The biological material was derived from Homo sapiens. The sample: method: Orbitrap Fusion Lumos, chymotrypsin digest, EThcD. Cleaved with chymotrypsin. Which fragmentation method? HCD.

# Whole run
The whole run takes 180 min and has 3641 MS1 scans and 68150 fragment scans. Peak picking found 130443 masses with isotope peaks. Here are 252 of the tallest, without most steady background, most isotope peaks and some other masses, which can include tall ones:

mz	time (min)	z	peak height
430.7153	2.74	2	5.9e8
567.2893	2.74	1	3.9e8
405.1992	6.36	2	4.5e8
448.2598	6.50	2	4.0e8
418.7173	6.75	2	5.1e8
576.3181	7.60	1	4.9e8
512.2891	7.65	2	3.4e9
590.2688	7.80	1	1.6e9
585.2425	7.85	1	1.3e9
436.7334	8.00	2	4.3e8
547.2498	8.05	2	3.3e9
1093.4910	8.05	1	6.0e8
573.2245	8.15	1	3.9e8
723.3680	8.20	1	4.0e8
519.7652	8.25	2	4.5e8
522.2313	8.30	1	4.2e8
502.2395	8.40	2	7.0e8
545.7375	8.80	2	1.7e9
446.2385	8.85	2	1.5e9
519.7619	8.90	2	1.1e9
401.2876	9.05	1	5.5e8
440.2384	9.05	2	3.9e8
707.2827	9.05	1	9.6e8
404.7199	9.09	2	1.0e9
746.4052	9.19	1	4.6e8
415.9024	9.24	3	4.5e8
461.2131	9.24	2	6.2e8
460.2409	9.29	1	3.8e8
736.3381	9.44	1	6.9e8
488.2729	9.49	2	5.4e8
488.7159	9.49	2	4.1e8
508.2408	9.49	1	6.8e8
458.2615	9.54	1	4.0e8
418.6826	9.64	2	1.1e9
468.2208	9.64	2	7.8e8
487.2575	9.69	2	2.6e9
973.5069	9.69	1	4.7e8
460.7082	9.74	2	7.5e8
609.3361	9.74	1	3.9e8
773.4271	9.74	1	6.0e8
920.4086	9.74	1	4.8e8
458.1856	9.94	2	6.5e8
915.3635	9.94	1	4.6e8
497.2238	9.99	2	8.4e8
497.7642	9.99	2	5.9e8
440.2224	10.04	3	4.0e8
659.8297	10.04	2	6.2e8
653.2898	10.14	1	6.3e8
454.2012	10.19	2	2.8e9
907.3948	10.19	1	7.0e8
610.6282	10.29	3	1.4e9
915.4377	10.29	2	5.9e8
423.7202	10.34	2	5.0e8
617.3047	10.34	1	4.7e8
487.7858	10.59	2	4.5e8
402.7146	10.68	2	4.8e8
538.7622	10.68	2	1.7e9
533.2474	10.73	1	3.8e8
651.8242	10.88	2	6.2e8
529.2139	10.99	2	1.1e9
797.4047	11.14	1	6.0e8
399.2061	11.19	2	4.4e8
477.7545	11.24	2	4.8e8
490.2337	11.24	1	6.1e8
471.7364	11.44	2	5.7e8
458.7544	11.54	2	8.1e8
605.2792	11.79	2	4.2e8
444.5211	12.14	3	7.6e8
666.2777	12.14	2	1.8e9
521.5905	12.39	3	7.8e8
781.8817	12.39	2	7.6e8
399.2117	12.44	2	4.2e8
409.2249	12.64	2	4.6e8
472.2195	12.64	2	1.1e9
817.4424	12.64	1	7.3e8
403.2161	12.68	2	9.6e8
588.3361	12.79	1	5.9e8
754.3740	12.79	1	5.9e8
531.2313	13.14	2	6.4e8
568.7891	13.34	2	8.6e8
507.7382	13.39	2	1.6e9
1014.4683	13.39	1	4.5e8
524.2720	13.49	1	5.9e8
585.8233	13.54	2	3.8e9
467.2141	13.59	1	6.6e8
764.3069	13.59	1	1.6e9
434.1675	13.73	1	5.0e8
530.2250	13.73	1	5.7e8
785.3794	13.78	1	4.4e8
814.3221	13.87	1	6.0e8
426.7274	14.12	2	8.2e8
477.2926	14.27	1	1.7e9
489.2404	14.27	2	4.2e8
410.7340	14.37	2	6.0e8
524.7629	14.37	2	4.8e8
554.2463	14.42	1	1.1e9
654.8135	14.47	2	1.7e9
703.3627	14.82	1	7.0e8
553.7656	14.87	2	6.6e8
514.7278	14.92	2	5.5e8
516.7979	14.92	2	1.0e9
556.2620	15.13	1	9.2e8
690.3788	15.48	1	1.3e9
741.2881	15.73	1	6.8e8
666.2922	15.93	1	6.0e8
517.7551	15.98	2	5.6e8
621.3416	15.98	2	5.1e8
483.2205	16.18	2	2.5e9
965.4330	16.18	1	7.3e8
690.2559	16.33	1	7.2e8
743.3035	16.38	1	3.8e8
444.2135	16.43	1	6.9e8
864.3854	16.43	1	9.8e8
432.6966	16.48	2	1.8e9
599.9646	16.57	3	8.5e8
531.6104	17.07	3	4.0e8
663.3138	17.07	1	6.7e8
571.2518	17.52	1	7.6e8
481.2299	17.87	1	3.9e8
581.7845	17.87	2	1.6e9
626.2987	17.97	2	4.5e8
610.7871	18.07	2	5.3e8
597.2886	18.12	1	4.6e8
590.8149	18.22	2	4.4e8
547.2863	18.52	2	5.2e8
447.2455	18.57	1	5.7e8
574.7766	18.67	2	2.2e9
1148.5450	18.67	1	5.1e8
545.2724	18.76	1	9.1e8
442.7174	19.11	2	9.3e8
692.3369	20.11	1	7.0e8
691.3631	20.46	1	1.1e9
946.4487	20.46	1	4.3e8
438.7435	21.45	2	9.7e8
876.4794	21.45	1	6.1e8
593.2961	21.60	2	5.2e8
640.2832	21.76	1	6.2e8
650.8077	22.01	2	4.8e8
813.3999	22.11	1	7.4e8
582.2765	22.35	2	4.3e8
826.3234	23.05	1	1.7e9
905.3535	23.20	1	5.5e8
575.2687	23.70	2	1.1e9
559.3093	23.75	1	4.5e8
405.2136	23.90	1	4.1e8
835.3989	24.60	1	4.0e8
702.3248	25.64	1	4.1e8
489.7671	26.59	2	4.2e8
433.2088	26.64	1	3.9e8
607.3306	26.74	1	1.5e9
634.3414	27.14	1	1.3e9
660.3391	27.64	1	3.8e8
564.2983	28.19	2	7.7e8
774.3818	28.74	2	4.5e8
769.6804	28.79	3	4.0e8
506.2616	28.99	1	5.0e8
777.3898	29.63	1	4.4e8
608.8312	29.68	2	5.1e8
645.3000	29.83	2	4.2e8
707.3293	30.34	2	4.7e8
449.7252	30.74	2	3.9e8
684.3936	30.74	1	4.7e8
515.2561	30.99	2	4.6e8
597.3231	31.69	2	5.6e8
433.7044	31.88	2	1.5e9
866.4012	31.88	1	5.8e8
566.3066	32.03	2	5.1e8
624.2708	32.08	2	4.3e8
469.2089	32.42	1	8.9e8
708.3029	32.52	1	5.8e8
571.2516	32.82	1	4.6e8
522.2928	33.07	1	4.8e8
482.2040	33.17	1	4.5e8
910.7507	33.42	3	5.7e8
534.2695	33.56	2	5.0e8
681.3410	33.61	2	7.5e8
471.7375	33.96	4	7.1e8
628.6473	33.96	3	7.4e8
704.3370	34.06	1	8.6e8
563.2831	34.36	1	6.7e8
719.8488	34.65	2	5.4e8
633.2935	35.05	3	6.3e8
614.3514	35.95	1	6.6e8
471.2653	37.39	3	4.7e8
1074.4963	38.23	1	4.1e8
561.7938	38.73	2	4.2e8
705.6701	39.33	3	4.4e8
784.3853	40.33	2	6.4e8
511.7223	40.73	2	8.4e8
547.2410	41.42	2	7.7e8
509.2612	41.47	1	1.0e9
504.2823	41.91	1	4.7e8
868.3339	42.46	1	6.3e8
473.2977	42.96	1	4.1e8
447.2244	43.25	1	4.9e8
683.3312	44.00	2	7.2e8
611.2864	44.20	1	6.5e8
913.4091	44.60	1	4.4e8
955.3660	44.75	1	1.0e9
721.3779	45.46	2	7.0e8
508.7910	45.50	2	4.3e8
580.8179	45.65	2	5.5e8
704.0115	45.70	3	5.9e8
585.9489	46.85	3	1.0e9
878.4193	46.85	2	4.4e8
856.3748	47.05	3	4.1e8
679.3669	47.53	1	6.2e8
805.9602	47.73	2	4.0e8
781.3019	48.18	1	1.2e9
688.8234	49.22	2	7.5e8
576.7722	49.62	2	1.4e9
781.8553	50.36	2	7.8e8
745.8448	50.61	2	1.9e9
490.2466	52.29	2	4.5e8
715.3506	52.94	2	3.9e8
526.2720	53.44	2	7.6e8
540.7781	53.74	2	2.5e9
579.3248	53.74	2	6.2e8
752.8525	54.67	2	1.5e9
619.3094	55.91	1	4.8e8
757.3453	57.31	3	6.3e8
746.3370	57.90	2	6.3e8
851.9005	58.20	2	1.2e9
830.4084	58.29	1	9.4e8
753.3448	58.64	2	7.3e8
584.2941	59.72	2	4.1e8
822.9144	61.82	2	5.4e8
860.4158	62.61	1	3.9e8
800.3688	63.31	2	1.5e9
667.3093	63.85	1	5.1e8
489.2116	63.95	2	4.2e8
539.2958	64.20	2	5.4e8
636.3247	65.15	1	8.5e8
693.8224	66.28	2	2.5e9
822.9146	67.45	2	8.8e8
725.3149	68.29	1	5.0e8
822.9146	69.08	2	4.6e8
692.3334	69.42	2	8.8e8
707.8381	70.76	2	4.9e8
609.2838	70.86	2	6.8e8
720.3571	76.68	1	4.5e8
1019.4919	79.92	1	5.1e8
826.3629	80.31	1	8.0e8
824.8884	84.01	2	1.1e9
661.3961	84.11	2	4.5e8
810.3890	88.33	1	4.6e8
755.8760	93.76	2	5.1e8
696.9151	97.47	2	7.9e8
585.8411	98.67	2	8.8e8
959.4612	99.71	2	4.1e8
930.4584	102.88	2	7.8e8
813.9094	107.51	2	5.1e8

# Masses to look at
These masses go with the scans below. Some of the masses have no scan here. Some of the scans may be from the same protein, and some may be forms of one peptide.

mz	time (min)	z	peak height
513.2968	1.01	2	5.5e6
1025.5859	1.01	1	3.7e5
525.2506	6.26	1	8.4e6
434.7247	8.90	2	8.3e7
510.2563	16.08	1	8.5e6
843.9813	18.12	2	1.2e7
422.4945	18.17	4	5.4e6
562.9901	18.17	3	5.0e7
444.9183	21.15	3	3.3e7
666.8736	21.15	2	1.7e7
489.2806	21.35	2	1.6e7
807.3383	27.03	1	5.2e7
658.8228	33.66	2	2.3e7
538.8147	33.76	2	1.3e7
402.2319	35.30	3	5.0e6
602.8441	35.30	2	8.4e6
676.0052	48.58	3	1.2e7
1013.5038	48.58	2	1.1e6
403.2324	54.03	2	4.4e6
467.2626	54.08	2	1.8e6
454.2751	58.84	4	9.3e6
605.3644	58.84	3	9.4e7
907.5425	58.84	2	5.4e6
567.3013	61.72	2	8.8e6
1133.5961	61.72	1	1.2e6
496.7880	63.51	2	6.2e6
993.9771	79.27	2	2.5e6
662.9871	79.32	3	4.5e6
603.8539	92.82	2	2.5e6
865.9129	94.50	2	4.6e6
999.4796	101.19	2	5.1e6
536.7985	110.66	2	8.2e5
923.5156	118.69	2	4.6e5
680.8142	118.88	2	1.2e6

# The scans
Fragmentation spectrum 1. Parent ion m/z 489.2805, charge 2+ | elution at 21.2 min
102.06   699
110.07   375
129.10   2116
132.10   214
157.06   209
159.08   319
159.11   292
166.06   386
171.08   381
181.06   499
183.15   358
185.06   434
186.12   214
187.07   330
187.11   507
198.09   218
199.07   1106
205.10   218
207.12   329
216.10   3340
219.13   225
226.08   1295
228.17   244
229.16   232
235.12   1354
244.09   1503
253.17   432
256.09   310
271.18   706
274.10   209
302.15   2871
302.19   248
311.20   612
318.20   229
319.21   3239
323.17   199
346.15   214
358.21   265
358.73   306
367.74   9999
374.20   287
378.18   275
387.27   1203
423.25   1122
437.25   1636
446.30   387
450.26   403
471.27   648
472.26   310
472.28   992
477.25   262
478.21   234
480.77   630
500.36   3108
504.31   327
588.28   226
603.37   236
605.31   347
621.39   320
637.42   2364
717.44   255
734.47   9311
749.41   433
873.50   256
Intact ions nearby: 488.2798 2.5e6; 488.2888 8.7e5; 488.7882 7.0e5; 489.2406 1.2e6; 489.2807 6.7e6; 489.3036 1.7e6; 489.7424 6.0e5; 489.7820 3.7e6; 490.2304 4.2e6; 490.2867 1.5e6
Explained peaks: {"132.10": "y1 +L", "387.27": "y3 +RV", "500.36": "y4 +I", "637.42": "y5 +H", "319.21": "y5^2+", "734.47": "y6 +P", "367.74": "y6^2+", "244.09": "b2 +NE", "478.21": "b4 +PH", "374.20": "b6^2+ +IR", "717.44": "y6-NH3", "423.25": "y7-H2O^2+", "226.08": "b2-H2O", "216.10": "a2", "480.77": "parent-NH3^2+", "207.12": "internal PH-CO", "235.12": "internal PH", "477.25": "internal EPHI", "504.31": "internal PHIR", "603.37": "internal PHIRV", "102.06": "imm. E", "110.07": "imm. H"}
Top candidate: NEPHIRVL
How sure: 99%

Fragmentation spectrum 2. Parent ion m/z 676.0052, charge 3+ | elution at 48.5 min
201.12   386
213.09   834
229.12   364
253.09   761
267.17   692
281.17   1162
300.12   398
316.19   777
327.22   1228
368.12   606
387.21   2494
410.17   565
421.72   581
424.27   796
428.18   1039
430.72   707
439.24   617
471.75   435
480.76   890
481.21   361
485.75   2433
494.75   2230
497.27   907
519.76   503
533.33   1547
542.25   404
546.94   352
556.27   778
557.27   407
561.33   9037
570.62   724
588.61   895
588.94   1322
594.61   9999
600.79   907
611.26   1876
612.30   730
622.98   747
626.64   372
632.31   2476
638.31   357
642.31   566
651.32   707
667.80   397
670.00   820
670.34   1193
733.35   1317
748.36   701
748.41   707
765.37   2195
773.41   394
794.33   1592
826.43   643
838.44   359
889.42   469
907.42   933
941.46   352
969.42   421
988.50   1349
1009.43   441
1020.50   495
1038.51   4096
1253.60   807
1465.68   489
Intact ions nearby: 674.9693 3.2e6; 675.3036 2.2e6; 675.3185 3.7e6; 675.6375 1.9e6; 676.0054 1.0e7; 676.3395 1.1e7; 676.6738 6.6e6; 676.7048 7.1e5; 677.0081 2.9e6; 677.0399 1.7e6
Explained peaks: {"497.27": "y4", "612.30": "y5 +D", "826.43": "y7 +TI", "941.46": "y8 +D", "1038.51": "y9 +P", "519.76": "y9^2+", "1253.60": "y11 +SQ", "1465.68": "y13 +PD", "733.35": "y13^2+", "327.22": "b3 +RAV", "424.27": "b4 +P", "561.33": "b5 +H", "281.17": "b5^2+", "773.41": "b7 +PD", "387.21": "b7^2+", "430.72": "b8^2+ +S", "988.50": "b9 +Q", "494.75": "b9^2+", "600.79": "b11^2+ +PD", "651.32": "b12^2+ +T", "765.37": "b14^2+ +ID", "1020.50": "y9-H2O", "421.72": "b8-H2O^2+", "485.75": "b9-H2O^2+", "642.31": "b12-H2O^2+", "533.33": "a5", "670.00": "parent-H2O^3+", "670.34": "parent-NH3^3+", "201.12": "internal ID-CO", "213.09": "internal PD", "229.12": "internal ID", "253.09": "internal DH", "300.12": "internal PDS", "368.12": "internal DHD", "428.18": "internal PDSQ", "481.21": "internal IDHD", "542.25": "internal PDTID"}
Top candidate: RAVPHPDSQPDTIDHDLL
How sure: 99%

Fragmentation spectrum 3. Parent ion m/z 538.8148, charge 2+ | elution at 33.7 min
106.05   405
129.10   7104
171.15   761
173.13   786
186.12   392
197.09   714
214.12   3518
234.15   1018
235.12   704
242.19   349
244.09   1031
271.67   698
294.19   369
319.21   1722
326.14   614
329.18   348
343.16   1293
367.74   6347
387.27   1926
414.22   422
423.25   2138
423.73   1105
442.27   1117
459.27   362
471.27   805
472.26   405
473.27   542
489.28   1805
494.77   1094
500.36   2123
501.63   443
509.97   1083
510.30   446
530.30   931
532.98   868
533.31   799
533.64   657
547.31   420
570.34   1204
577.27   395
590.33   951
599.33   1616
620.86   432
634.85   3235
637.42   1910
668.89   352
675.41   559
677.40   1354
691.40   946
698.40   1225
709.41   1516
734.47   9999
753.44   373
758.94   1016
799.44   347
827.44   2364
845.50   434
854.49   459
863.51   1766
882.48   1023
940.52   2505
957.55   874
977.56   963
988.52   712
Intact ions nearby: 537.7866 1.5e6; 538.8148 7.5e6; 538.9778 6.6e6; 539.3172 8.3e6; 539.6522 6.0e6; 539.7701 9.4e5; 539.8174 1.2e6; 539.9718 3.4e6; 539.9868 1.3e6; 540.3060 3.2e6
Against scan 1, the neutral mass is about 99.07 Da heavier. Shared peaks include that scan's y3, y4, y5, y5^2+, y6 and y6^2+. Moved by the same mass, divided by the ion's charge: that scan's b2 to 343.16 (b3 here), b4 to 577.27 (b5 here), b6^2+ to 423.73 (b7^2+ here).
Explained peaks: {"387.27": "y3 +RVL", "500.36": "y4 +I", "637.42": "y5 +H", "319.21": "y5^2+", "734.47": "y6 +P", "367.74": "y6^2+", "863.51": "y7 +E", "977.56": "y8 +N", "489.28": "y8^2+", "214.12": "b2 +VN", "343.16": "b3 +E", "577.27": "b5 +PH", "423.73": "b7^2+ +IR", "473.27": "b8^2+ +V", "845.50": "y7-H2O", "423.25": "y7-H2O^2+", "197.09": "b2-NH3", "326.14": "b3-NH3", "186.12": "a2", "530.30": "parent-NH3^2+", "235.12": "internal PH", "244.09": "internal NE"}
Top candidate: VNEPHIRVL
How sure: 99%

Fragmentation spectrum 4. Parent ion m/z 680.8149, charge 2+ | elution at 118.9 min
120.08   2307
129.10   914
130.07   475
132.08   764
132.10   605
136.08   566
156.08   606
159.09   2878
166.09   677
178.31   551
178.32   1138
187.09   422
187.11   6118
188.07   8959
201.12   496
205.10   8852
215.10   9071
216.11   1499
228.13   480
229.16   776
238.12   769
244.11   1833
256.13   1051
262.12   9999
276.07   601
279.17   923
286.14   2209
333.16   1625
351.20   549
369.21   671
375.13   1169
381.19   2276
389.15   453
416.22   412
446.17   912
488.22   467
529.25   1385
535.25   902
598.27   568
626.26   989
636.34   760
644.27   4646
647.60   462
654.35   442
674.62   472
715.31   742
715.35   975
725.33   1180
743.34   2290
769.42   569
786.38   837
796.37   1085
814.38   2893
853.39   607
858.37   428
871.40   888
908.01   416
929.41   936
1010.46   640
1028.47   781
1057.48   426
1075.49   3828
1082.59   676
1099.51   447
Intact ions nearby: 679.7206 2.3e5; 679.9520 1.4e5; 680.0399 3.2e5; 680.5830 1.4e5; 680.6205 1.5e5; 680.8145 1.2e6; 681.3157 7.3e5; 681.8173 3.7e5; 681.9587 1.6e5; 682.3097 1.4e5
Explained peaks: {"205.10": "y1 +W", "262.12": "y2 +G", "333.16": "y3 +A", "1075.49": "y10", "215.10": "b2 +DV", "286.14": "b3 +A", "654.35": "b7", "814.38": "b8 +C[Carbamidomethyl]", "929.41": "b9 +D", "1028.47": "b10 +V", "1099.51": "b11 +A", "187.09": "y1-H2O", "244.11": "y2-H2O", "529.25": "y5-H2O", "1057.48": "y10-H2O", "636.34": "b7-H2O", "796.37": "b8-H2O", "1010.46": "b10-H2O", "187.11": "a2", "786.38": "a8", "228.13": "internal VAG", "238.12": "internal PGT-H2O", "256.13": "internal PGT", "276.07": "internal C[Carbamidomethyl]D", "369.21": "internal PGTL", "375.13": "internal C[Carbamidomethyl]DV", "389.15": "internal LC[Carbamidomethyl]D", "446.17": "internal C[Carbamidomethyl]DVA", "488.22": "internal LC[Carbamidomethyl]DV", "644.27": "internal PGTLC[Carbamidomethyl]D", "159.09": "imm. W"}
Top candidate: DVAPGTLC[Carbamidomethyl]DVAGW
How sure: 99%

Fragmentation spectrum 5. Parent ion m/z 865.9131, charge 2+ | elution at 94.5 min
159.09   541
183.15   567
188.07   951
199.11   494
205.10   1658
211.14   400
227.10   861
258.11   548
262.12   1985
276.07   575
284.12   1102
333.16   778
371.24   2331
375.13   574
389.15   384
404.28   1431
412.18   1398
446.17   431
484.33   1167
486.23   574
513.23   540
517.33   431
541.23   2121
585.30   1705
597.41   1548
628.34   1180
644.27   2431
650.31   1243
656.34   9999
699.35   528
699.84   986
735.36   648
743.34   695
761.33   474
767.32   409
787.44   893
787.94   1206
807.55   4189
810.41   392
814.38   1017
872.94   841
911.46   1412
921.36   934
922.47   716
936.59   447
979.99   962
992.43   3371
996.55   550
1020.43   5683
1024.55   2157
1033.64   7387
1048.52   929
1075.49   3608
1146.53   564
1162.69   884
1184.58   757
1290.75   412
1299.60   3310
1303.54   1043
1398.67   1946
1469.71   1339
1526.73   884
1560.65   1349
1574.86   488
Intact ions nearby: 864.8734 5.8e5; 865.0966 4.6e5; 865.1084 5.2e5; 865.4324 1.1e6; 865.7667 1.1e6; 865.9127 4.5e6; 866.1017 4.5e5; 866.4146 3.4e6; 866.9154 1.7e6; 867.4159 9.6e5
Compared with scan 4, the neutral mass is about 370.20 Da heavier. The peaks in common include scan 4's y1, y2, y3 and y10. Moved by the same mass: that scan's b2 to 585.30 (b5 here), b3 to 656.34 (b6 here), b7 to 1024.55 (b10 here), b8 to 1184.58 (b11 here), b9 to 1299.60 (b12 here).
Explained peaks: {"205.10": "y1 +W", "262.12": "y2 +G", "333.16": "y3 +A", "1075.49": "y10", "1146.53": "y11 +A", "486.23": "b4", "585.30": "b5 +V", "656.34": "b6 +A", "810.41": "b8 +PG", "911.46": "b9 +T", "1024.55": "b10 +L", "1184.58": "b11 +C[Carbamidomethyl]", "1299.60": "b12 +D", "650.31": "b12^2+", "1398.67": "b13 +V", "699.84": "b13^2+", "1469.71": "b14 +A", "735.36": "b14^2+", "1526.73": "b15 +G", "628.34": "a6", "996.55": "a10", "375.13": "internal C[Carbamidomethyl]DV", "389.15": "internal LC[Carbamidomethyl]D", "446.17": "internal C[Carbamidomethyl]DVA", "644.27": "internal PGTLC[Carbamidomethyl]D", "159.09": "imm. W"}
Top candidate: VDRDVAPGTLC[Carbamidomethyl]DVAGW
How sure: 99%

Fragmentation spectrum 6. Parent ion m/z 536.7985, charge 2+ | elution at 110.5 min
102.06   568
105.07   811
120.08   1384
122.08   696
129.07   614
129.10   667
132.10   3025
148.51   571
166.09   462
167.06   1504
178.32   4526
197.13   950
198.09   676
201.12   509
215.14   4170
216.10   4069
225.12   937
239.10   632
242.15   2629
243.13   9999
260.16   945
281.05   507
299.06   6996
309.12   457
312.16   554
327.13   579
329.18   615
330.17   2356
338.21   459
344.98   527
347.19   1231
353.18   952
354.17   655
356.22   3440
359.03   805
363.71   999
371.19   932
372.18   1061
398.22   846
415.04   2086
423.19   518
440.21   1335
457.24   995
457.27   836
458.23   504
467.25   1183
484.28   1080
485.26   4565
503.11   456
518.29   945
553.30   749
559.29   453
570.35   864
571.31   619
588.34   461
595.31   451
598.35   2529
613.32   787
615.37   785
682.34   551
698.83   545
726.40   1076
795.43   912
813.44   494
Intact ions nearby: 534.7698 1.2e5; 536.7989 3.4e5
Explained peaks: {"132.10": "y1 +L", "260.16": "y2 +Q", "347.19": "y3 +S", "588.34": "y5 +LQ", "243.13": "b2 +LE", "356.22": "b3 +I", "485.26": "b4 +E", "598.35": "b5 +L", "726.40": "b6 +Q", "813.44": "b7 +S", "242.15": "y2-H2O", "329.18": "y3-H2O", "330.17": "y3-NH3", "457.24": "y4-H2O", "458.23": "y4-NH3", "571.31": "y5-NH3", "225.12": "b2-H2O", "338.21": "b3-H2O", "467.25": "b4-H2O", "795.43": "b7-H2O", "215.14": "a2", "457.27": "a4", "570.35": "a5", "198.09": "internal QS-H2O", "216.10": "internal QS", "353.18": "internal ELQ-H2O", "354.17": "internal EIE-H2O", "371.19": "internal ELQ", "372.18": "internal EIE", "484.28": "internal IELQ", "102.06": "imm. E"}
Top candidate: LEIELQSQL
How sure: 90%

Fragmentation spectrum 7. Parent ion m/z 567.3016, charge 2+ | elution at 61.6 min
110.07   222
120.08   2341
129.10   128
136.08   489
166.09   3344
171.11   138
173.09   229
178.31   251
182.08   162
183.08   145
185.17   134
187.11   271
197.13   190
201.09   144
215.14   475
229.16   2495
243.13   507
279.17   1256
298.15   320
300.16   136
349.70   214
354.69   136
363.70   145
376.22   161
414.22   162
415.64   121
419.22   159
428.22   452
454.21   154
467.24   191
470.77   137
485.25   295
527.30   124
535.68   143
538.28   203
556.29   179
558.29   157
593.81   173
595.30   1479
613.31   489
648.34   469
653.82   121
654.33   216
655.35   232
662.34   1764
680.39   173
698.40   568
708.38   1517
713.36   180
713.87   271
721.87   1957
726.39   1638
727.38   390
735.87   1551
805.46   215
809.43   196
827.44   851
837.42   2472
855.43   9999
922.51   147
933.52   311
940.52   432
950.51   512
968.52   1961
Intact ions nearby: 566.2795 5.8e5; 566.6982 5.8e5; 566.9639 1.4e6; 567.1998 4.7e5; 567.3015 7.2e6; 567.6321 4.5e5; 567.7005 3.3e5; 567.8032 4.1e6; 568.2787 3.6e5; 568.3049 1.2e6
Explained peaks: {"166.09": "y1 +F", "279.17": "y2 +I", "805.46": "y7", "933.52": "y8 +Q", "201.09": "b2 +EA", "485.25": "b4 +QR", "556.29": "b5 +A", "613.31": "b6 +G", "726.39": "b7 +I", "363.70": "b7^2+", "855.43": "b8 +E", "428.22": "b8^2+", "968.52": "b9 +I", "183.08": "b2-H2O", "467.24": "b4-H2O", "538.28": "b5-H2O", "595.30": "b6-H2O", "298.15": "b6-H2O^2+", "708.38": "b7-H2O", "354.69": "b7-H2O^2+", "837.42": "b8-H2O", "419.22": "b8-H2O^2+", "950.51": "b9-H2O", "173.09": "a2", "698.40": "a7", "827.44": "a8", "940.52": "a9", "171.11": "internal GI", "215.14": "internal IE-CO", "243.13": "internal IE", "300.16": "internal GIE", "120.08": "imm. F"}
Top candidate: EAQRAGIEIF
How sure: 99%

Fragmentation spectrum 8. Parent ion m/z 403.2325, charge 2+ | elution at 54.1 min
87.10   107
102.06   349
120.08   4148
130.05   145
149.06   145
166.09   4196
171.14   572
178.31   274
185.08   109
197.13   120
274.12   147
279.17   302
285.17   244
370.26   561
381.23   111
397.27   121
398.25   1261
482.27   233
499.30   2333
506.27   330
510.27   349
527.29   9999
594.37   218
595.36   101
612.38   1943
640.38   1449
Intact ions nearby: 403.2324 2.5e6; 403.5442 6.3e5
Relative to scan 7, the neutral mass is about 328.14 Da lighter. Shared peaks include that scan's y1 and y2. Shifted by that mass: that scan's b6 to 285.17 (b3 here), b7 to 398.25 (b4 here), b8 to 527.29 (b5 here), b9 to 640.38 (b6 here).
Explained peaks: {"166.09": "y1 +F", "279.17": "y2 +I", "285.17": "b3 +RAG", "398.25": "b4 +I", "527.29": "b5 +E", "640.38": "b6 +I", "381.23": "b4-NH3", "510.27": "b5-NH3", "370.26": "a4", "499.30": "a5", "612.38": "a6", "102.06": "imm. E", "120.08": "imm. F"}
Top candidate: RAGIEIF
How sure: 98%

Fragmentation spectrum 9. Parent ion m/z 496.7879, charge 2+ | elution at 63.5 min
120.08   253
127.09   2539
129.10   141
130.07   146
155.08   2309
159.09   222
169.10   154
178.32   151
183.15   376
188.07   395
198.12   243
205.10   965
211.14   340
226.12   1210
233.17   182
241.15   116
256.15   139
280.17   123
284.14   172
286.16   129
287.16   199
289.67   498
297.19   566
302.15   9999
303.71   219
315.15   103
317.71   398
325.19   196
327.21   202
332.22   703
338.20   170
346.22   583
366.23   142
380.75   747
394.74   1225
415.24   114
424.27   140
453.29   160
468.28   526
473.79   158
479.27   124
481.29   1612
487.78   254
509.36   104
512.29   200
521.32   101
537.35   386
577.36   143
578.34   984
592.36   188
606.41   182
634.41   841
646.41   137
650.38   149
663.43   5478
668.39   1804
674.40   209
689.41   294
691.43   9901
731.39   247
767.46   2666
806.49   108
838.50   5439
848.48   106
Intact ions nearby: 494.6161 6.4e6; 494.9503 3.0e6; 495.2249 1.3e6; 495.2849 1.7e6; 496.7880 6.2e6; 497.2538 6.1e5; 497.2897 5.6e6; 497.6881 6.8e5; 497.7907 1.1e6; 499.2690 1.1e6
Explained peaks: {"205.10": "y1 +W", "302.15": "y2 +P", "415.24": "y3 +L", "512.29": "y4 +P", "668.39": "y5 +R", "767.46": "y6 +V", "838.50": "y7 +A", "468.28": "y8^2+ +P", "155.08": "b2 +GP", "226.12": "b3 +A", "325.19": "b4 +V", "481.29": "b5 +R", "241.15": "b5^2+", "578.34": "b6 +P", "289.67": "b6^2+", "691.43": "b7 +L", "346.22": "b7^2+", "394.74": "b8^2+ +P", "284.14": "y2-H2O", "674.40": "b7-NH3", "127.09": "a2", "198.12": "a3", "297.19": "a4", "453.29": "a5", "663.43": "a7", "487.78": "parent-H2O^2+", "169.10": "internal PA", "183.15": "internal PL-CO", "211.14": "internal PL", "327.21": "internal AVR", "424.27": "internal PAVR", "521.32": "internal PAVRP", "634.41": "internal PAVRPL", "159.09": "imm. W"}
Top candidate: GPAVRPLPW
How sure: 99%

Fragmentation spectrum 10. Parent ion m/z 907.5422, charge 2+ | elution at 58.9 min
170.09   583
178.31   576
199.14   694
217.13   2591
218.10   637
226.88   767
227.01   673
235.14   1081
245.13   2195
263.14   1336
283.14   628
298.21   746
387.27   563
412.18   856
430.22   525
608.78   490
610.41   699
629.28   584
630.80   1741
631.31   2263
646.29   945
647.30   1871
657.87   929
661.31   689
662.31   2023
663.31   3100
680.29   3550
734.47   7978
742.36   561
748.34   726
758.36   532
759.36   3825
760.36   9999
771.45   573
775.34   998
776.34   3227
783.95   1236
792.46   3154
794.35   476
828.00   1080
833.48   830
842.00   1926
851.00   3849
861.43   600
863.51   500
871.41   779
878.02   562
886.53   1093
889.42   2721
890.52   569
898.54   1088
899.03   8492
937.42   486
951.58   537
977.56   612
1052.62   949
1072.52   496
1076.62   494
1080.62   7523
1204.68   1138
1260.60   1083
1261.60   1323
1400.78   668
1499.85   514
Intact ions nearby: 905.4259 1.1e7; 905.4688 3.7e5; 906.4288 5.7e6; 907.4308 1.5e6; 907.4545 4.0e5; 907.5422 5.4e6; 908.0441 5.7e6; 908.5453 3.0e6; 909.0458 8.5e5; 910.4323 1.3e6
Relative to scan 3, this peptide measures about 737.45 Da heavier. Recurring here: that scan's y3, y6, y7 and y8. Shifted by that mass, divided by the ion's charge: that scan's b2 to 951.58 (b9 here), b3 to 1080.62 (b10 here), b7^2+ to 792.46 (b14^2+ here), b8^2+ to 842.00 (b15^2+ here).
Explained peaks: {"387.27": "y3 +RVL", "734.47": "y6 +PHI", "863.51": "y7 +E", "977.56": "y8 +N", "1076.62": "y9 +V", "1204.68": "y10 +Q", "199.14": "b2 +VV", "298.21": "b3 +V", "610.41": "b6 +VGR", "951.58": "b9 +QVN", "1080.62": "b10 +E", "657.87": "b12^2+ +PH", "792.46": "b14^2+ +IR", "842.00": "b15^2+ +V", "1400.78": "y12-NH3", "1499.85": "y13-NH3", "783.95": "b14-NH3^2+", "833.48": "b15-NH3^2+", "1052.62": "a10", "898.54": "parent-H2O^2+", "899.03": "parent-NH3^2+"}
Top candidate: VVVVGRQVNEPHIRVL
How sure: 99%

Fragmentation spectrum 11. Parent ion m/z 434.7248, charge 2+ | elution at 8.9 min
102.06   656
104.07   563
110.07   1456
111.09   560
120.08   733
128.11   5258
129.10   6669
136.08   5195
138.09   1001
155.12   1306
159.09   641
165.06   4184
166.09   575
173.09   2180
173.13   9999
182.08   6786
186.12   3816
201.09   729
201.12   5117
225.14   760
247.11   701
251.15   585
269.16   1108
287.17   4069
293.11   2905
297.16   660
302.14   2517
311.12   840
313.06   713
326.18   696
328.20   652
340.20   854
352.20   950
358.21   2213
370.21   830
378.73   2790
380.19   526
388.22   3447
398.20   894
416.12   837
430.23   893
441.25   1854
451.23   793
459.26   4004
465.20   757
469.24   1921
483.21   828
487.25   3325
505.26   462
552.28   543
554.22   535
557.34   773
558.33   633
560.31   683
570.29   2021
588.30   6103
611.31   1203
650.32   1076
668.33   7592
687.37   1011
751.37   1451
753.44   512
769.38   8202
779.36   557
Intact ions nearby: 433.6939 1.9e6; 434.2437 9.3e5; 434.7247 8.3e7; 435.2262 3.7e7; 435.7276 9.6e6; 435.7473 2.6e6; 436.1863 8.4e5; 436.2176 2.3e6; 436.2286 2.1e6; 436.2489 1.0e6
Explained peaks: {"182.08": "y1 +Y", "311.12": "y2 +E", "483.21": "y4 +TA", "611.31": "y5 +K", "668.33": "y6 +G", "769.38": "y7 +T", "201.12": "b2 +VT", "558.33": "b6", "687.37": "b7 +E", "293.11": "y2-H2O", "465.20": "y4-H2O", "650.32": "y6-H2O", "751.37": "y7-H2O", "173.13": "a2", "269.16": "internal TGK-H2O", "287.17": "internal TGK", "302.14": "internal TAE", "358.21": "internal GKTA", "388.22": "internal TGKT", "430.23": "internal KTAE", "102.06": "imm. E", "136.08": "imm. Y"}
Top candidate: VTGKTAEY
How sure: 99%

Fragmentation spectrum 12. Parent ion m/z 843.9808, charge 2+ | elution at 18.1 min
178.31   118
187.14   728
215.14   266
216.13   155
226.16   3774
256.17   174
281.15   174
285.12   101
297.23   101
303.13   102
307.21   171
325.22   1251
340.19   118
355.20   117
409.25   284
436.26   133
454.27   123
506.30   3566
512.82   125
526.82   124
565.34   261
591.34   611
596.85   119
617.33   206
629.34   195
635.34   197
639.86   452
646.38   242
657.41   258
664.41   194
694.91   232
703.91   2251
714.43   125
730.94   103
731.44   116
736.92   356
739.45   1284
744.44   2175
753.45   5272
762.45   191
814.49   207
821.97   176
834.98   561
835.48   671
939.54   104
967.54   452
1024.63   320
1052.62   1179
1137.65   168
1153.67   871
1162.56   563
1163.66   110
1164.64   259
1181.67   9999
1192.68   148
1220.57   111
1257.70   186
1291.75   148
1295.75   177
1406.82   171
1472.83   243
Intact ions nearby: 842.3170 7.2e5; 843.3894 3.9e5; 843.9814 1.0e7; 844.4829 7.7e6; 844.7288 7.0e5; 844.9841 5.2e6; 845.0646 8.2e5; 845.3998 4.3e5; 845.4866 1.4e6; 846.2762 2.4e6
Explained peaks: {"281.15": "y2 +VY", "409.25": "y3 +K", "506.30": "y4 +P", "635.34": "y5 +E", "1257.70": "y11", "1472.83": "y13 +SK", "736.92": "y13^2+", "215.14": "b2 +TI", "657.41": "b6", "714.43": "b7 +G", "939.54": "b9 +QP", "1052.62": "b10 +L", "526.82": "b10^2+", "1181.67": "b11 +E", "591.34": "b11^2+", "639.86": "b12^2+ +P", "1406.82": "b13 +K", "703.91": "b13^2+", "753.45": "b14^2+ +V", "617.33": "y5-H2O", "1163.66": "b11-H2O", "1164.64": "b11-NH3", "694.91": "b13-H2O^2+", "744.44": "b14-H2O^2+", "187.14": "a2", "1024.63": "a10", "1153.67": "a11", "834.98": "parent-H2O^2+", "835.48": "parent-NH3^2+", "216.13": "internal SK", "226.16": "internal PK", "325.22": "internal PKV", "340.19": "internal PLE", "355.20": "internal EPK", "454.27": "internal EPKV", "565.34": "internal PLEPK", "664.41": "internal PLEPKV"}
Top candidate: TISKARGQPLEPKVY
How sure: 98%

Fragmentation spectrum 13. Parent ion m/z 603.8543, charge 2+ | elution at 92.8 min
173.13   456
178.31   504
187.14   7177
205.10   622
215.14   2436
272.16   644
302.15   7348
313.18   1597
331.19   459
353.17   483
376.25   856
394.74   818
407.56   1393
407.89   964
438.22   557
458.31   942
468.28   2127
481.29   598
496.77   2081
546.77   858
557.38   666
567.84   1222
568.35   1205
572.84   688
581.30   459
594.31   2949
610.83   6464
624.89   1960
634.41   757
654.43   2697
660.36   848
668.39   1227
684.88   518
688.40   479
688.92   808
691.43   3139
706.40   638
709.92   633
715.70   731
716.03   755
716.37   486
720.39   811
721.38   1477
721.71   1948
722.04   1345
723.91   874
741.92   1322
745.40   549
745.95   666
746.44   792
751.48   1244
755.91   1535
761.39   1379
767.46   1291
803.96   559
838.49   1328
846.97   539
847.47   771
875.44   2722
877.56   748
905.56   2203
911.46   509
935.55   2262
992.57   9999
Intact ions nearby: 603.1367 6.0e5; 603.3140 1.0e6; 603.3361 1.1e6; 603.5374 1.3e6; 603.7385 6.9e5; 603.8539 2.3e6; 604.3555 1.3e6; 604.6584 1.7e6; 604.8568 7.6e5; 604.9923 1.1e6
Compared with scan 9, the neutral mass is about 214.13 Da heavier. The peaks in common include that scan's y1, y2, y5, y6, y7 and y8^2+. Moved by the same mass: that scan's b7 to 905.56 (b9 here).
Explained peaks: {"205.10": "y1 +W", "302.15": "y2 +P", "668.39": "y5 +RPL", "767.46": "y6 +V", "838.49": "y7 +A", "935.55": "y8 +P", "468.28": "y8^2+", "992.57": "y9 +G", "215.14": "b2 +TL", "272.16": "b3 +G", "905.56": "b9", "187.14": "a2", "877.56": "a9", "634.41": "internal PAVRPL"}
Top candidate: TLGPAVRPLPW
How sure: 99%

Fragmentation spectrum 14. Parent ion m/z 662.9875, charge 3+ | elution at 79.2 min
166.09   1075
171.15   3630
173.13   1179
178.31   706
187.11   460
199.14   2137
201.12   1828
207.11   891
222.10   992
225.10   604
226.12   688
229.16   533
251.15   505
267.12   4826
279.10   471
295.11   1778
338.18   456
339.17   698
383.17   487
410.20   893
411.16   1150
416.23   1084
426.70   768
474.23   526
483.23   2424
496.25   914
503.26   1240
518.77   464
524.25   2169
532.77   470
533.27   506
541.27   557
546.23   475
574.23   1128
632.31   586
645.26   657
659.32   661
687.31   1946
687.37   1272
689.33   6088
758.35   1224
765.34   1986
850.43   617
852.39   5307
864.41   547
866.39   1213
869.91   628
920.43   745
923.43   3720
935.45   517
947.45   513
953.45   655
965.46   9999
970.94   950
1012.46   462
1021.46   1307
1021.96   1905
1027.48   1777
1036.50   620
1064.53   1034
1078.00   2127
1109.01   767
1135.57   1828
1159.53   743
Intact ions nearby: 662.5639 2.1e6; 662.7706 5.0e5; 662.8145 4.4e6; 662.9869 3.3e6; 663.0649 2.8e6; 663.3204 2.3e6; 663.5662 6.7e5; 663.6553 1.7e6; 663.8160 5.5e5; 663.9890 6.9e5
Explained peaks: {"166.09": "y1 +F", "416.23": "y3 +HL", "503.26": "y4 +S", "632.31": "y5 +E", "689.33": "y6 +G", "852.39": "y7 +Y", "426.70": "y7^2+", "923.43": "y8 +A", "201.12": "b2 +VT", "687.37": "b7", "850.43": "b8 +Y", "965.46": "b9 +D", "483.23": "b9^2+", "1064.53": "b10 +V", "532.77": "b10^2+", "1135.57": "b11 +A", "947.45": "b9-H2O", "474.23": "b9-H2O^2+", "173.13": "a2", "225.10": "internal SH", "251.15": "internal HL", "279.10": "internal YD", "338.18": "internal SHL", "411.16": "internal GESH", "533.27": "b10^2+ iso1"}
Top candidate: VTGKTAEYDVAYGESHLF
How sure: 99%

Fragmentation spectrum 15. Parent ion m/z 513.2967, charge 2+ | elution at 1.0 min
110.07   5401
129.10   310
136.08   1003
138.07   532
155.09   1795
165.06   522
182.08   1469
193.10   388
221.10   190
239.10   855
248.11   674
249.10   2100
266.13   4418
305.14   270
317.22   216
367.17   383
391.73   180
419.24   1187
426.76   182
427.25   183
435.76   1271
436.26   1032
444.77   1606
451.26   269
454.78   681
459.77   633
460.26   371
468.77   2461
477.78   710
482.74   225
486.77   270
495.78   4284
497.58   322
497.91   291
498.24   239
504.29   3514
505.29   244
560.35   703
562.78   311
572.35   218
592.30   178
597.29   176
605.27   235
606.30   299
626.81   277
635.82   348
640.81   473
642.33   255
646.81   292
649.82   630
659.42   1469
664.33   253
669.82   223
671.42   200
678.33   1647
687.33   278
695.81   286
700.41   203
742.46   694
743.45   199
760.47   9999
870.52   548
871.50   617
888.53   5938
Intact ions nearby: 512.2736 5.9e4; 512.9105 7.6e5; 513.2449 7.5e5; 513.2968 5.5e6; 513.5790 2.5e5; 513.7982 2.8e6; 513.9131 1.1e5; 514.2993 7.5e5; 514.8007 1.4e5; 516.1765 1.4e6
Explained peaks: {"317.22": "y3 +KVA", "560.35": "y5 +SR", "659.42": "y6 +V", "760.47": "y7 +T", "888.53": "y8 +Q", "444.77": "y8^2+", "266.13": "b2 +HQ", "367.17": "b3 +T", "419.24": "b7^2+", "468.77": "b8^2+ +V", "742.46": "y7-H2O", "870.52": "y8-H2O", "871.50": "y8-NH3", "435.76": "y8-H2O^2+", "436.26": "y8-NH3^2+", "248.11": "b2-H2O", "249.10": "b2-NH3", "459.77": "b8-H2O^2+", "460.26": "b8-NH3^2+", "504.29": "parent-H2O^2+", "110.07": "imm. H"}
Top candidate: HQTVSRKVA
How sure: 99%

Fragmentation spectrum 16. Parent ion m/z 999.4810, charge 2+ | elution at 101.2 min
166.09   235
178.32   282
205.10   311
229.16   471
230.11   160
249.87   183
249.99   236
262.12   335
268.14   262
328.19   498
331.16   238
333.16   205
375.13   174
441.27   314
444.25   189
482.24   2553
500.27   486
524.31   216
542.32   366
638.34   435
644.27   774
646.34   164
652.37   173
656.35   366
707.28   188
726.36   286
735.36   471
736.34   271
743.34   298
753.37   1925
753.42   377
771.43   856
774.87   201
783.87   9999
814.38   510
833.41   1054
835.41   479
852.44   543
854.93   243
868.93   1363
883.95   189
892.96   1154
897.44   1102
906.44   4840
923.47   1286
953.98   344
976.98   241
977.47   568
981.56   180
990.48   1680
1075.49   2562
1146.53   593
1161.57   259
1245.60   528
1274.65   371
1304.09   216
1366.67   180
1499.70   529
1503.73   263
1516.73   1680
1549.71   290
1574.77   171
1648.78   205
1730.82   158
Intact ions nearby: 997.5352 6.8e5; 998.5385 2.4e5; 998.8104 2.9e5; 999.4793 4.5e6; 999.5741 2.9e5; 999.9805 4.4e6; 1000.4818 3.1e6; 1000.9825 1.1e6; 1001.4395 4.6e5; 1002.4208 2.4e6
Against scan 5, the neutral mass is about 267.14 Da heavier. The peaks in common include that scan's y1, y2, y3, y10 and y11. Moved by the same mass, divided by the ion's charge: that scan's b4 to 753.37 (b6 here), b5 to 852.44 (b7 here), b6 to 923.47 (b8 here), b12^2+ to 783.87 (b14^2+ here), b13^2+ to 833.41 (b15^2+ here).
Explained peaks: {"205.10": "y1 +W", "262.12": "y2 +G", "333.16": "y3 +A", "707.28": "y6 +C[Carbamidomethyl]DV", "1075.49": "y10", "1146.53": "y11 +A", "1245.60": "y12 +V", "1516.73": "y14 +RD", "1730.82": "y16 +VD", "268.14": "b2 +[Gln->pyro-Glu]-QR", "482.24": "b4 +VD", "638.34": "b5 +R", "753.37": "b6 +D", "852.44": "b7 +V", "923.47": "b8 +A", "646.34": "b12^2+", "726.36": "b13^2+ +C[Carbamidomethyl]", "783.87": "b14^2+ +D", "833.41": "b15^2+ +V", "868.93": "b16^2+ +A", "897.44": "b17^2+ +G", "1499.70": "y14-NH3", "735.36": "b6-H2O", "736.34": "b6-NH3", "835.41": "b7-NH3", "906.44": "b8-NH3", "1161.57": "b11-NH3", "1274.65": "b12-NH3", "1549.71": "b14-NH3", "774.87": "b14-H2O^2+", "1648.78": "b15-NH3", "990.48": "parent-H2O^2+", "375.13": "internal C[Carbamidomethyl]DV", "644.27": "internal PGTLC[Carbamidomethyl]D"}
Top candidate: [Gln->pyro-Glu]-QRVDRDVAPGTLC[Carbamidomethyl]DVAGW
How sure: 99%

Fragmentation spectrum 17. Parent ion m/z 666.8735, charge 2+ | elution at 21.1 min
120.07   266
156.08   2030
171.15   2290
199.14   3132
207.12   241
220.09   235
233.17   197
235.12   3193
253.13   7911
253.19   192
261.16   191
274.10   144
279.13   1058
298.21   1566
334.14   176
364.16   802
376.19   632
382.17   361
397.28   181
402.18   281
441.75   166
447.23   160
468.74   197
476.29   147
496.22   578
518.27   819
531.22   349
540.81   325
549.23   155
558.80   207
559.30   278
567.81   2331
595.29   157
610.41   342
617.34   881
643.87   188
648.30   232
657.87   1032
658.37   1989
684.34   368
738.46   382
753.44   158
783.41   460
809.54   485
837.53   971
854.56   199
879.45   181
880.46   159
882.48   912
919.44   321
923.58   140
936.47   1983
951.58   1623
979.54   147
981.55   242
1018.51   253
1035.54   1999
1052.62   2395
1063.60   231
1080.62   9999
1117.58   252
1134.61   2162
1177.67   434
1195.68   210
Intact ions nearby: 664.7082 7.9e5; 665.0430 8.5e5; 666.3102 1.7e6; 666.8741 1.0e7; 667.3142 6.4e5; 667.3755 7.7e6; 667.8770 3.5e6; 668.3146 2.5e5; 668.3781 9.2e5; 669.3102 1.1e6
Compared with scan 10, the neutral mass is about 481.34 Da lighter. The peaks in common include scan 10's b2, b3, b6, b9 and b10. Moved by the same mass: scan 10's y6 to 253.13 (y2 here), y7 to 382.17 (y3 here), y8 to 496.22 (y4 here), y9 to 595.29 (y5 here).
Explained peaks: {"156.08": "y1 +H", "253.13": "y2 +P", "382.17": "y3 +E", "496.22": "y4 +N", "595.29": "y5 +V", "879.45": "y7 +RQ", "936.47": "y8 +G", "468.74": "y8^2+", "1035.54": "y9 +V", "518.27": "y9^2+", "1134.61": "y10 +V", "567.81": "y10^2+", "617.34": "y11^2+ +V", "199.14": "b2 +VV", "298.21": "b3 +V", "397.28": "b4 +V", "610.41": "b6 +GR", "738.46": "b7 +Q", "837.53": "b8 +V", "951.58": "b9 +N", "476.29": "b9^2+", "1080.62": "b10 +E", "540.81": "b10^2+", "1177.67": "b11 +P", "235.12": "y2-H2O", "364.16": "y3-H2O", "919.44": "y8-NH3", "1018.51": "y9-NH3", "1117.58": "y10-NH3", "558.80": "y10-H2O^2+", "559.30": "y10-NH3^2+", "1063.60": "b10-NH3", "171.15": "a2", "809.54": "a8", "923.58": "a9", "1052.62": "a10", "657.87": "parent-H2O^2+", "658.37": "parent-NH3^2+"}
Top candidate: VVVVGRQVNEPH
How sure: 99%

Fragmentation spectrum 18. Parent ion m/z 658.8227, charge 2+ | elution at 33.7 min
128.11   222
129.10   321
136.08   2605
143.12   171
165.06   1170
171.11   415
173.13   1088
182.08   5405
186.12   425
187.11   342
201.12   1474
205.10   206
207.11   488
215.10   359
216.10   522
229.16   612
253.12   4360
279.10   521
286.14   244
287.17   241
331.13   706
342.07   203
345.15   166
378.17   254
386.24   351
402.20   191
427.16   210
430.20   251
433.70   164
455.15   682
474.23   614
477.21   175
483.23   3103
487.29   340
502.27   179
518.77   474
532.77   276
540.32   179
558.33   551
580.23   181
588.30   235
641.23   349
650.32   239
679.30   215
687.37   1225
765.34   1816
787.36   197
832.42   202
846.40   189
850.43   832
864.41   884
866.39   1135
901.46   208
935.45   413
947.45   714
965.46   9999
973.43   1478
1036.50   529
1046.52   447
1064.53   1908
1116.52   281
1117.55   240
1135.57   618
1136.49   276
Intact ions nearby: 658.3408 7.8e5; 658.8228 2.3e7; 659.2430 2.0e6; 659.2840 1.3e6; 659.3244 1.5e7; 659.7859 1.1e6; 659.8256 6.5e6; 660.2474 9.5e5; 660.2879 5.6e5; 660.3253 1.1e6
Compared with scan 11, this peptide measures about 448.20 Da heavier. Recurring here: that scan's b2, b6, b7 and y1. Shifted by that mass: that scan's y6 to 1116.52 (y10 here).
Explained peaks: {"182.08": "y1 +Y", "253.12": "y2 +A", "1116.52": "y10", "201.12": "b2 +VT", "386.24": "b4 +GK", "487.29": "b5 +T", "558.33": "b6 +A", "687.37": "b7 +E", "850.43": "b8 +Y", "965.46": "b9 +D", "483.23": "b9^2+", "1064.53": "b10 +V", "532.77": "b10^2+", "1135.57": "b11 +A", "540.32": "b6-H2O", "832.42": "b8-H2O", "947.45": "b9-H2O", "474.23": "b9-H2O^2+", "1046.52": "b10-H2O", "173.13": "a2", "650.32": "parent-NH3^2+", "143.12": "internal VA-CO", "171.11": "internal VA", "186.12": "internal GK", "187.11": "internal DV-CO", "215.10": "internal DV", "279.10": "internal YD", "286.14": "internal DVA", "287.17": "internal TGK", "378.17": "internal YDV", "136.08": "imm. Y"}
Top candidate: VTGKTAEYDVAY
How sure: 99%

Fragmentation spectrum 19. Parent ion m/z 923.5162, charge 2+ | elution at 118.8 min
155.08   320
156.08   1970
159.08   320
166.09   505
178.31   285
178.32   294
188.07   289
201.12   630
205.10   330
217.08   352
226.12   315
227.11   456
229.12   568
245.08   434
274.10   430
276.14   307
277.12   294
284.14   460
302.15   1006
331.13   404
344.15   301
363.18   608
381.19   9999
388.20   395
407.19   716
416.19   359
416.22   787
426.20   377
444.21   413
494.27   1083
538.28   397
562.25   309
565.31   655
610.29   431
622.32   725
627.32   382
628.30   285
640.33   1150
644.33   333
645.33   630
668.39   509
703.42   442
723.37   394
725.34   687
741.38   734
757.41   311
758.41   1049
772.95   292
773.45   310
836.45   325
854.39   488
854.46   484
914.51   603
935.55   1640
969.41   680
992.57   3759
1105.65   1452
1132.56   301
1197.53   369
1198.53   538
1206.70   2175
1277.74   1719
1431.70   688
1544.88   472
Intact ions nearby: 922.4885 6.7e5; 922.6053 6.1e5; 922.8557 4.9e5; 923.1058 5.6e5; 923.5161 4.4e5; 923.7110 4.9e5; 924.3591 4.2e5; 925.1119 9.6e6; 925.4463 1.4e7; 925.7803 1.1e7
Relative to scan 13, the neutral mass is about 639.32 Da heavier. The peaks in common include scan 13's y1, y2, y5, y8 and y9. Shifted by that mass: scan 13's b2 to 854.46 (b8 here), b9 to 1544.88 (b15 here).
Explained peaks: {"205.10": "y1 +W", "302.15": "y2 +P", "668.39": "y5 +RPL", "935.55": "y8 +PAV", "992.57": "y9 +G", "1105.65": "y10 +L", "1206.70": "y11 +T", "1277.74": "y12 +A", "703.42": "y13^2+ +K", "640.33": "b6", "741.38": "b7 +T", "854.46": "b8 +L", "1544.88": "b15", "772.95": "b15^2+", "622.32": "b6-H2O", "723.37": "b7-H2O", "836.45": "b8-H2O", "914.51": "parent-H2O^2+", "226.12": "internal GPA", "416.22": "internal SEKA", "773.45": "b15^2+ iso1"}
Top candidate: [Gln->pyro-Glu]-QLSEKATLGPAVRPLPW
How sure: 99%

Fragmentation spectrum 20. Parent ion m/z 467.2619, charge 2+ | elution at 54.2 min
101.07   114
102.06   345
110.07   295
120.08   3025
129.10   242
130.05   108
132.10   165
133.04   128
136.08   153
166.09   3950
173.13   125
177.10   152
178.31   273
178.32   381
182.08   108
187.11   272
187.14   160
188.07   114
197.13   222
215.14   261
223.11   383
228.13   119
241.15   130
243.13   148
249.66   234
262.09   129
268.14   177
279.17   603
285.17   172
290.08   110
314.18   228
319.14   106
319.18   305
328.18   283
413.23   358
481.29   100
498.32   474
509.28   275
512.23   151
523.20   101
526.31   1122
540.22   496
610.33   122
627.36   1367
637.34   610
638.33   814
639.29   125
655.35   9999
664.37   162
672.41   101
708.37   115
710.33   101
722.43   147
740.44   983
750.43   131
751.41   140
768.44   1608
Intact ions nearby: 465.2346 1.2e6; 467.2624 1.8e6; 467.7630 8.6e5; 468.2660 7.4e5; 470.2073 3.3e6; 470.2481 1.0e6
Relative to scan 8, this peptide measures about 128.06 Da heavier. The peaks in common include that scan's y1 and y2. Moved by the same mass: scan 8's b3 to 413.23 (b4 here), b4 to 526.31 (b5 here), b5 to 655.35 (b6 here), b6 to 768.44 (b7 here).
Explained peaks: {"166.09": "y1 +F", "279.17": "y2 +I", "285.17": "b2 +QR", "413.23": "b4 +AG", "526.31": "b5 +I", "655.35": "b6 +E", "328.18": "b6^2+", "768.44": "b7 +I", "268.14": "b2-NH3", "509.28": "b5-NH3", "637.34": "b6-H2O", "638.33": "b6-NH3", "319.18": "b6-H2O^2+", "750.43": "b7-H2O", "751.41": "b7-NH3", "101.07": "a1", "498.32": "a5", "627.36": "a6", "740.44": "a7", "215.14": "internal IE-CO", "243.13": "internal IE", "102.06": "imm. E", "120.08": "imm. F"}
Top candidate: QRAGIEIF
How sure: 99%

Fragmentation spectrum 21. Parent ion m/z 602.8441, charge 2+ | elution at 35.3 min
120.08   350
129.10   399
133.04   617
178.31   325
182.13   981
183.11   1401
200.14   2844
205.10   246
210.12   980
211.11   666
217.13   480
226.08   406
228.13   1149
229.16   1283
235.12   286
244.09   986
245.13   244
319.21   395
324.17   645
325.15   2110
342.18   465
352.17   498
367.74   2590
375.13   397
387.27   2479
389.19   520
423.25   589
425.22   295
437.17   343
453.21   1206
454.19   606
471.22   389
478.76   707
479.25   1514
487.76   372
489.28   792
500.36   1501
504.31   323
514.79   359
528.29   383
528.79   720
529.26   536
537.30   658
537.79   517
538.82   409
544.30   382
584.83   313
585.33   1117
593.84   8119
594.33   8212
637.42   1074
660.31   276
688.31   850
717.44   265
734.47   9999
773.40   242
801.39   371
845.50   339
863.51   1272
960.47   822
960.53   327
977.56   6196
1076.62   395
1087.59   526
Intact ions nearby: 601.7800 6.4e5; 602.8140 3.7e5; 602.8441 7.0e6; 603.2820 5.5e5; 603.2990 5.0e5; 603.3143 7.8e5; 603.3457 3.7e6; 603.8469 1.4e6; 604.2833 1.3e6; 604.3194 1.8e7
Compared with scan 3, this peptide measures about 128.06 Da heavier. The peaks in common include scan 3's y4, y5, y5^2+, y6, y6^2+, y7, y8 and y8^2+. Moved by the same mass, divided by the ion's charge: that scan's b2 to 342.18 (b3 here), b3 to 471.22 (b4 here), b7^2+ to 487.76 (b8^2+ here), b8^2+ to 537.30 (b9^2+ here).
Explained peaks: {"387.27": "y3 +RVL", "500.36": "y4 +I", "637.42": "y5 +H", "319.21": "y5^2+", "734.47": "y6 +P", "367.74": "y6^2+", "863.51": "y7 +E", "977.56": "y8 +N", "489.28": "y8^2+", "1076.62": "y9 +V", "538.82": "y9^2+", "228.13": "b2 +QV", "342.18": "b3 +N", "471.22": "b4 +E", "487.76": "b8^2+", "537.30": "b9^2+ +V", "717.44": "y6-NH3", "845.50": "y7-H2O", "423.25": "y7-H2O^2+", "960.53": "y8-NH3", "210.12": "b2-H2O", "211.11": "b2-NH3", "324.17": "b3-H2O", "325.15": "b3-NH3", "453.21": "b4-H2O", "454.19": "b4-NH3", "688.31": "b6-NH3", "801.39": "b7-NH3", "478.76": "b8-H2O^2+", "479.25": "b8-NH3^2+", "528.29": "b9-H2O^2+", "528.79": "b9-NH3^2+", "200.14": "a2", "593.84": "parent-H2O^2+", "594.33": "parent-NH3^2+", "226.08": "internal NE-H2O", "235.12": "internal PH", "244.09": "internal NE", "504.31": "internal PHIR"}
Top candidate: QVNEPHIRVL
How sure: 99%

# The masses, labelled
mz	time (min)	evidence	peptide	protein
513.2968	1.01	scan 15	HQTVSRKVA	COL6A1
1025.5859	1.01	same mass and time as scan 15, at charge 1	HQTVSRKVA	COL6A1
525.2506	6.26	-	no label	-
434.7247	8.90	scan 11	VTGKTAEY	COL6A1
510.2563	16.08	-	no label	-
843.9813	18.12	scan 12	TISKARGQPLEPKVY	-
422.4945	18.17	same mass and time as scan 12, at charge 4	TISKARGQPLEPKVY	-
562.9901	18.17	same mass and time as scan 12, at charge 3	TISKARGQPLEPKVY	-
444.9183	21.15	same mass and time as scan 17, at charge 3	VVVVGRQVNEPH	COL6A1
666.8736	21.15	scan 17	VVVVGRQVNEPH	COL6A1
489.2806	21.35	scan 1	NEPHIRVL	COL6A1
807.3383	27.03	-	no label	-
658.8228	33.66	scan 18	VTGKTAEYDVAY	COL6A1
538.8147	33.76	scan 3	VNEPHIRVL	COL6A1
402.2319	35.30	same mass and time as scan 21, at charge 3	QVNEPHIRVL	COL6A1
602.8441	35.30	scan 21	QVNEPHIRVL	COL6A1
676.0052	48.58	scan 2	RAVPHPDSQPDTIDHDLL	CFD
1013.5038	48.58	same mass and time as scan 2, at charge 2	RAVPHPDSQPDTIDHDLL	CFD
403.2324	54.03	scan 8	RAGIEIF	COL6A1
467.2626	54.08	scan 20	QRAGIEIF	COL6A1
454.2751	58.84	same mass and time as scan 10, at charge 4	VVVVGRQVNEPHIRVL	COL6A1
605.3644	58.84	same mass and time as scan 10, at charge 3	VVVVGRQVNEPHIRVL	COL6A1
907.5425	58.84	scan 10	VVVVGRQVNEPHIRVL	COL6A1
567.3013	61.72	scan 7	EAQRAGIEIF	COL6A1
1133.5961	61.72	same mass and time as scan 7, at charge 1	EAQRAGIEIF	COL6A1
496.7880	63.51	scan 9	GPAVRPLPW	CFD
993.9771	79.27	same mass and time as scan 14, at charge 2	VTGKTAEYDVAYGESHLF	COL6A1
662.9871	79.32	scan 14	VTGKTAEYDVAYGESHLF	COL6A1
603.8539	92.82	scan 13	TLGPAVRPLPW	CFD
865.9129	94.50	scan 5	VDRDVAPGTLC[Carbamidomethyl]DVAGW	CFD
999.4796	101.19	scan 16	[Gln->pyro-Glu]-QRVDRDVAPGTLC[Carbamidomethyl]DVAGW	CFD
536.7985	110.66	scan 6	LEIELQSQL	KRT9 (or a close relative), a contaminant
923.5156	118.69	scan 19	[Gln->pyro-Glu]-QLSEKATLGPAVRPLPW	CFD
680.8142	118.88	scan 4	DVAPGTLC[Carbamidomethyl]DVAGW	CFD

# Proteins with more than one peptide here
- Scans 1, 3, 7, 8, 10, 11, 14, 15, 17, 18, 20 and 21: 12 peptides of Collagen alpha-1(VI) chain (COL6A1, P12109). These scans cover residues 961-1004 and 1018-1026 of its 1028 residues.
- Scans 2, 4, 5, 9, 13, 16 and 19: 7 peptides of Complement factor D (CFD, P00746). These scans cover residues 99-116 and 119-153 of its 253 residues.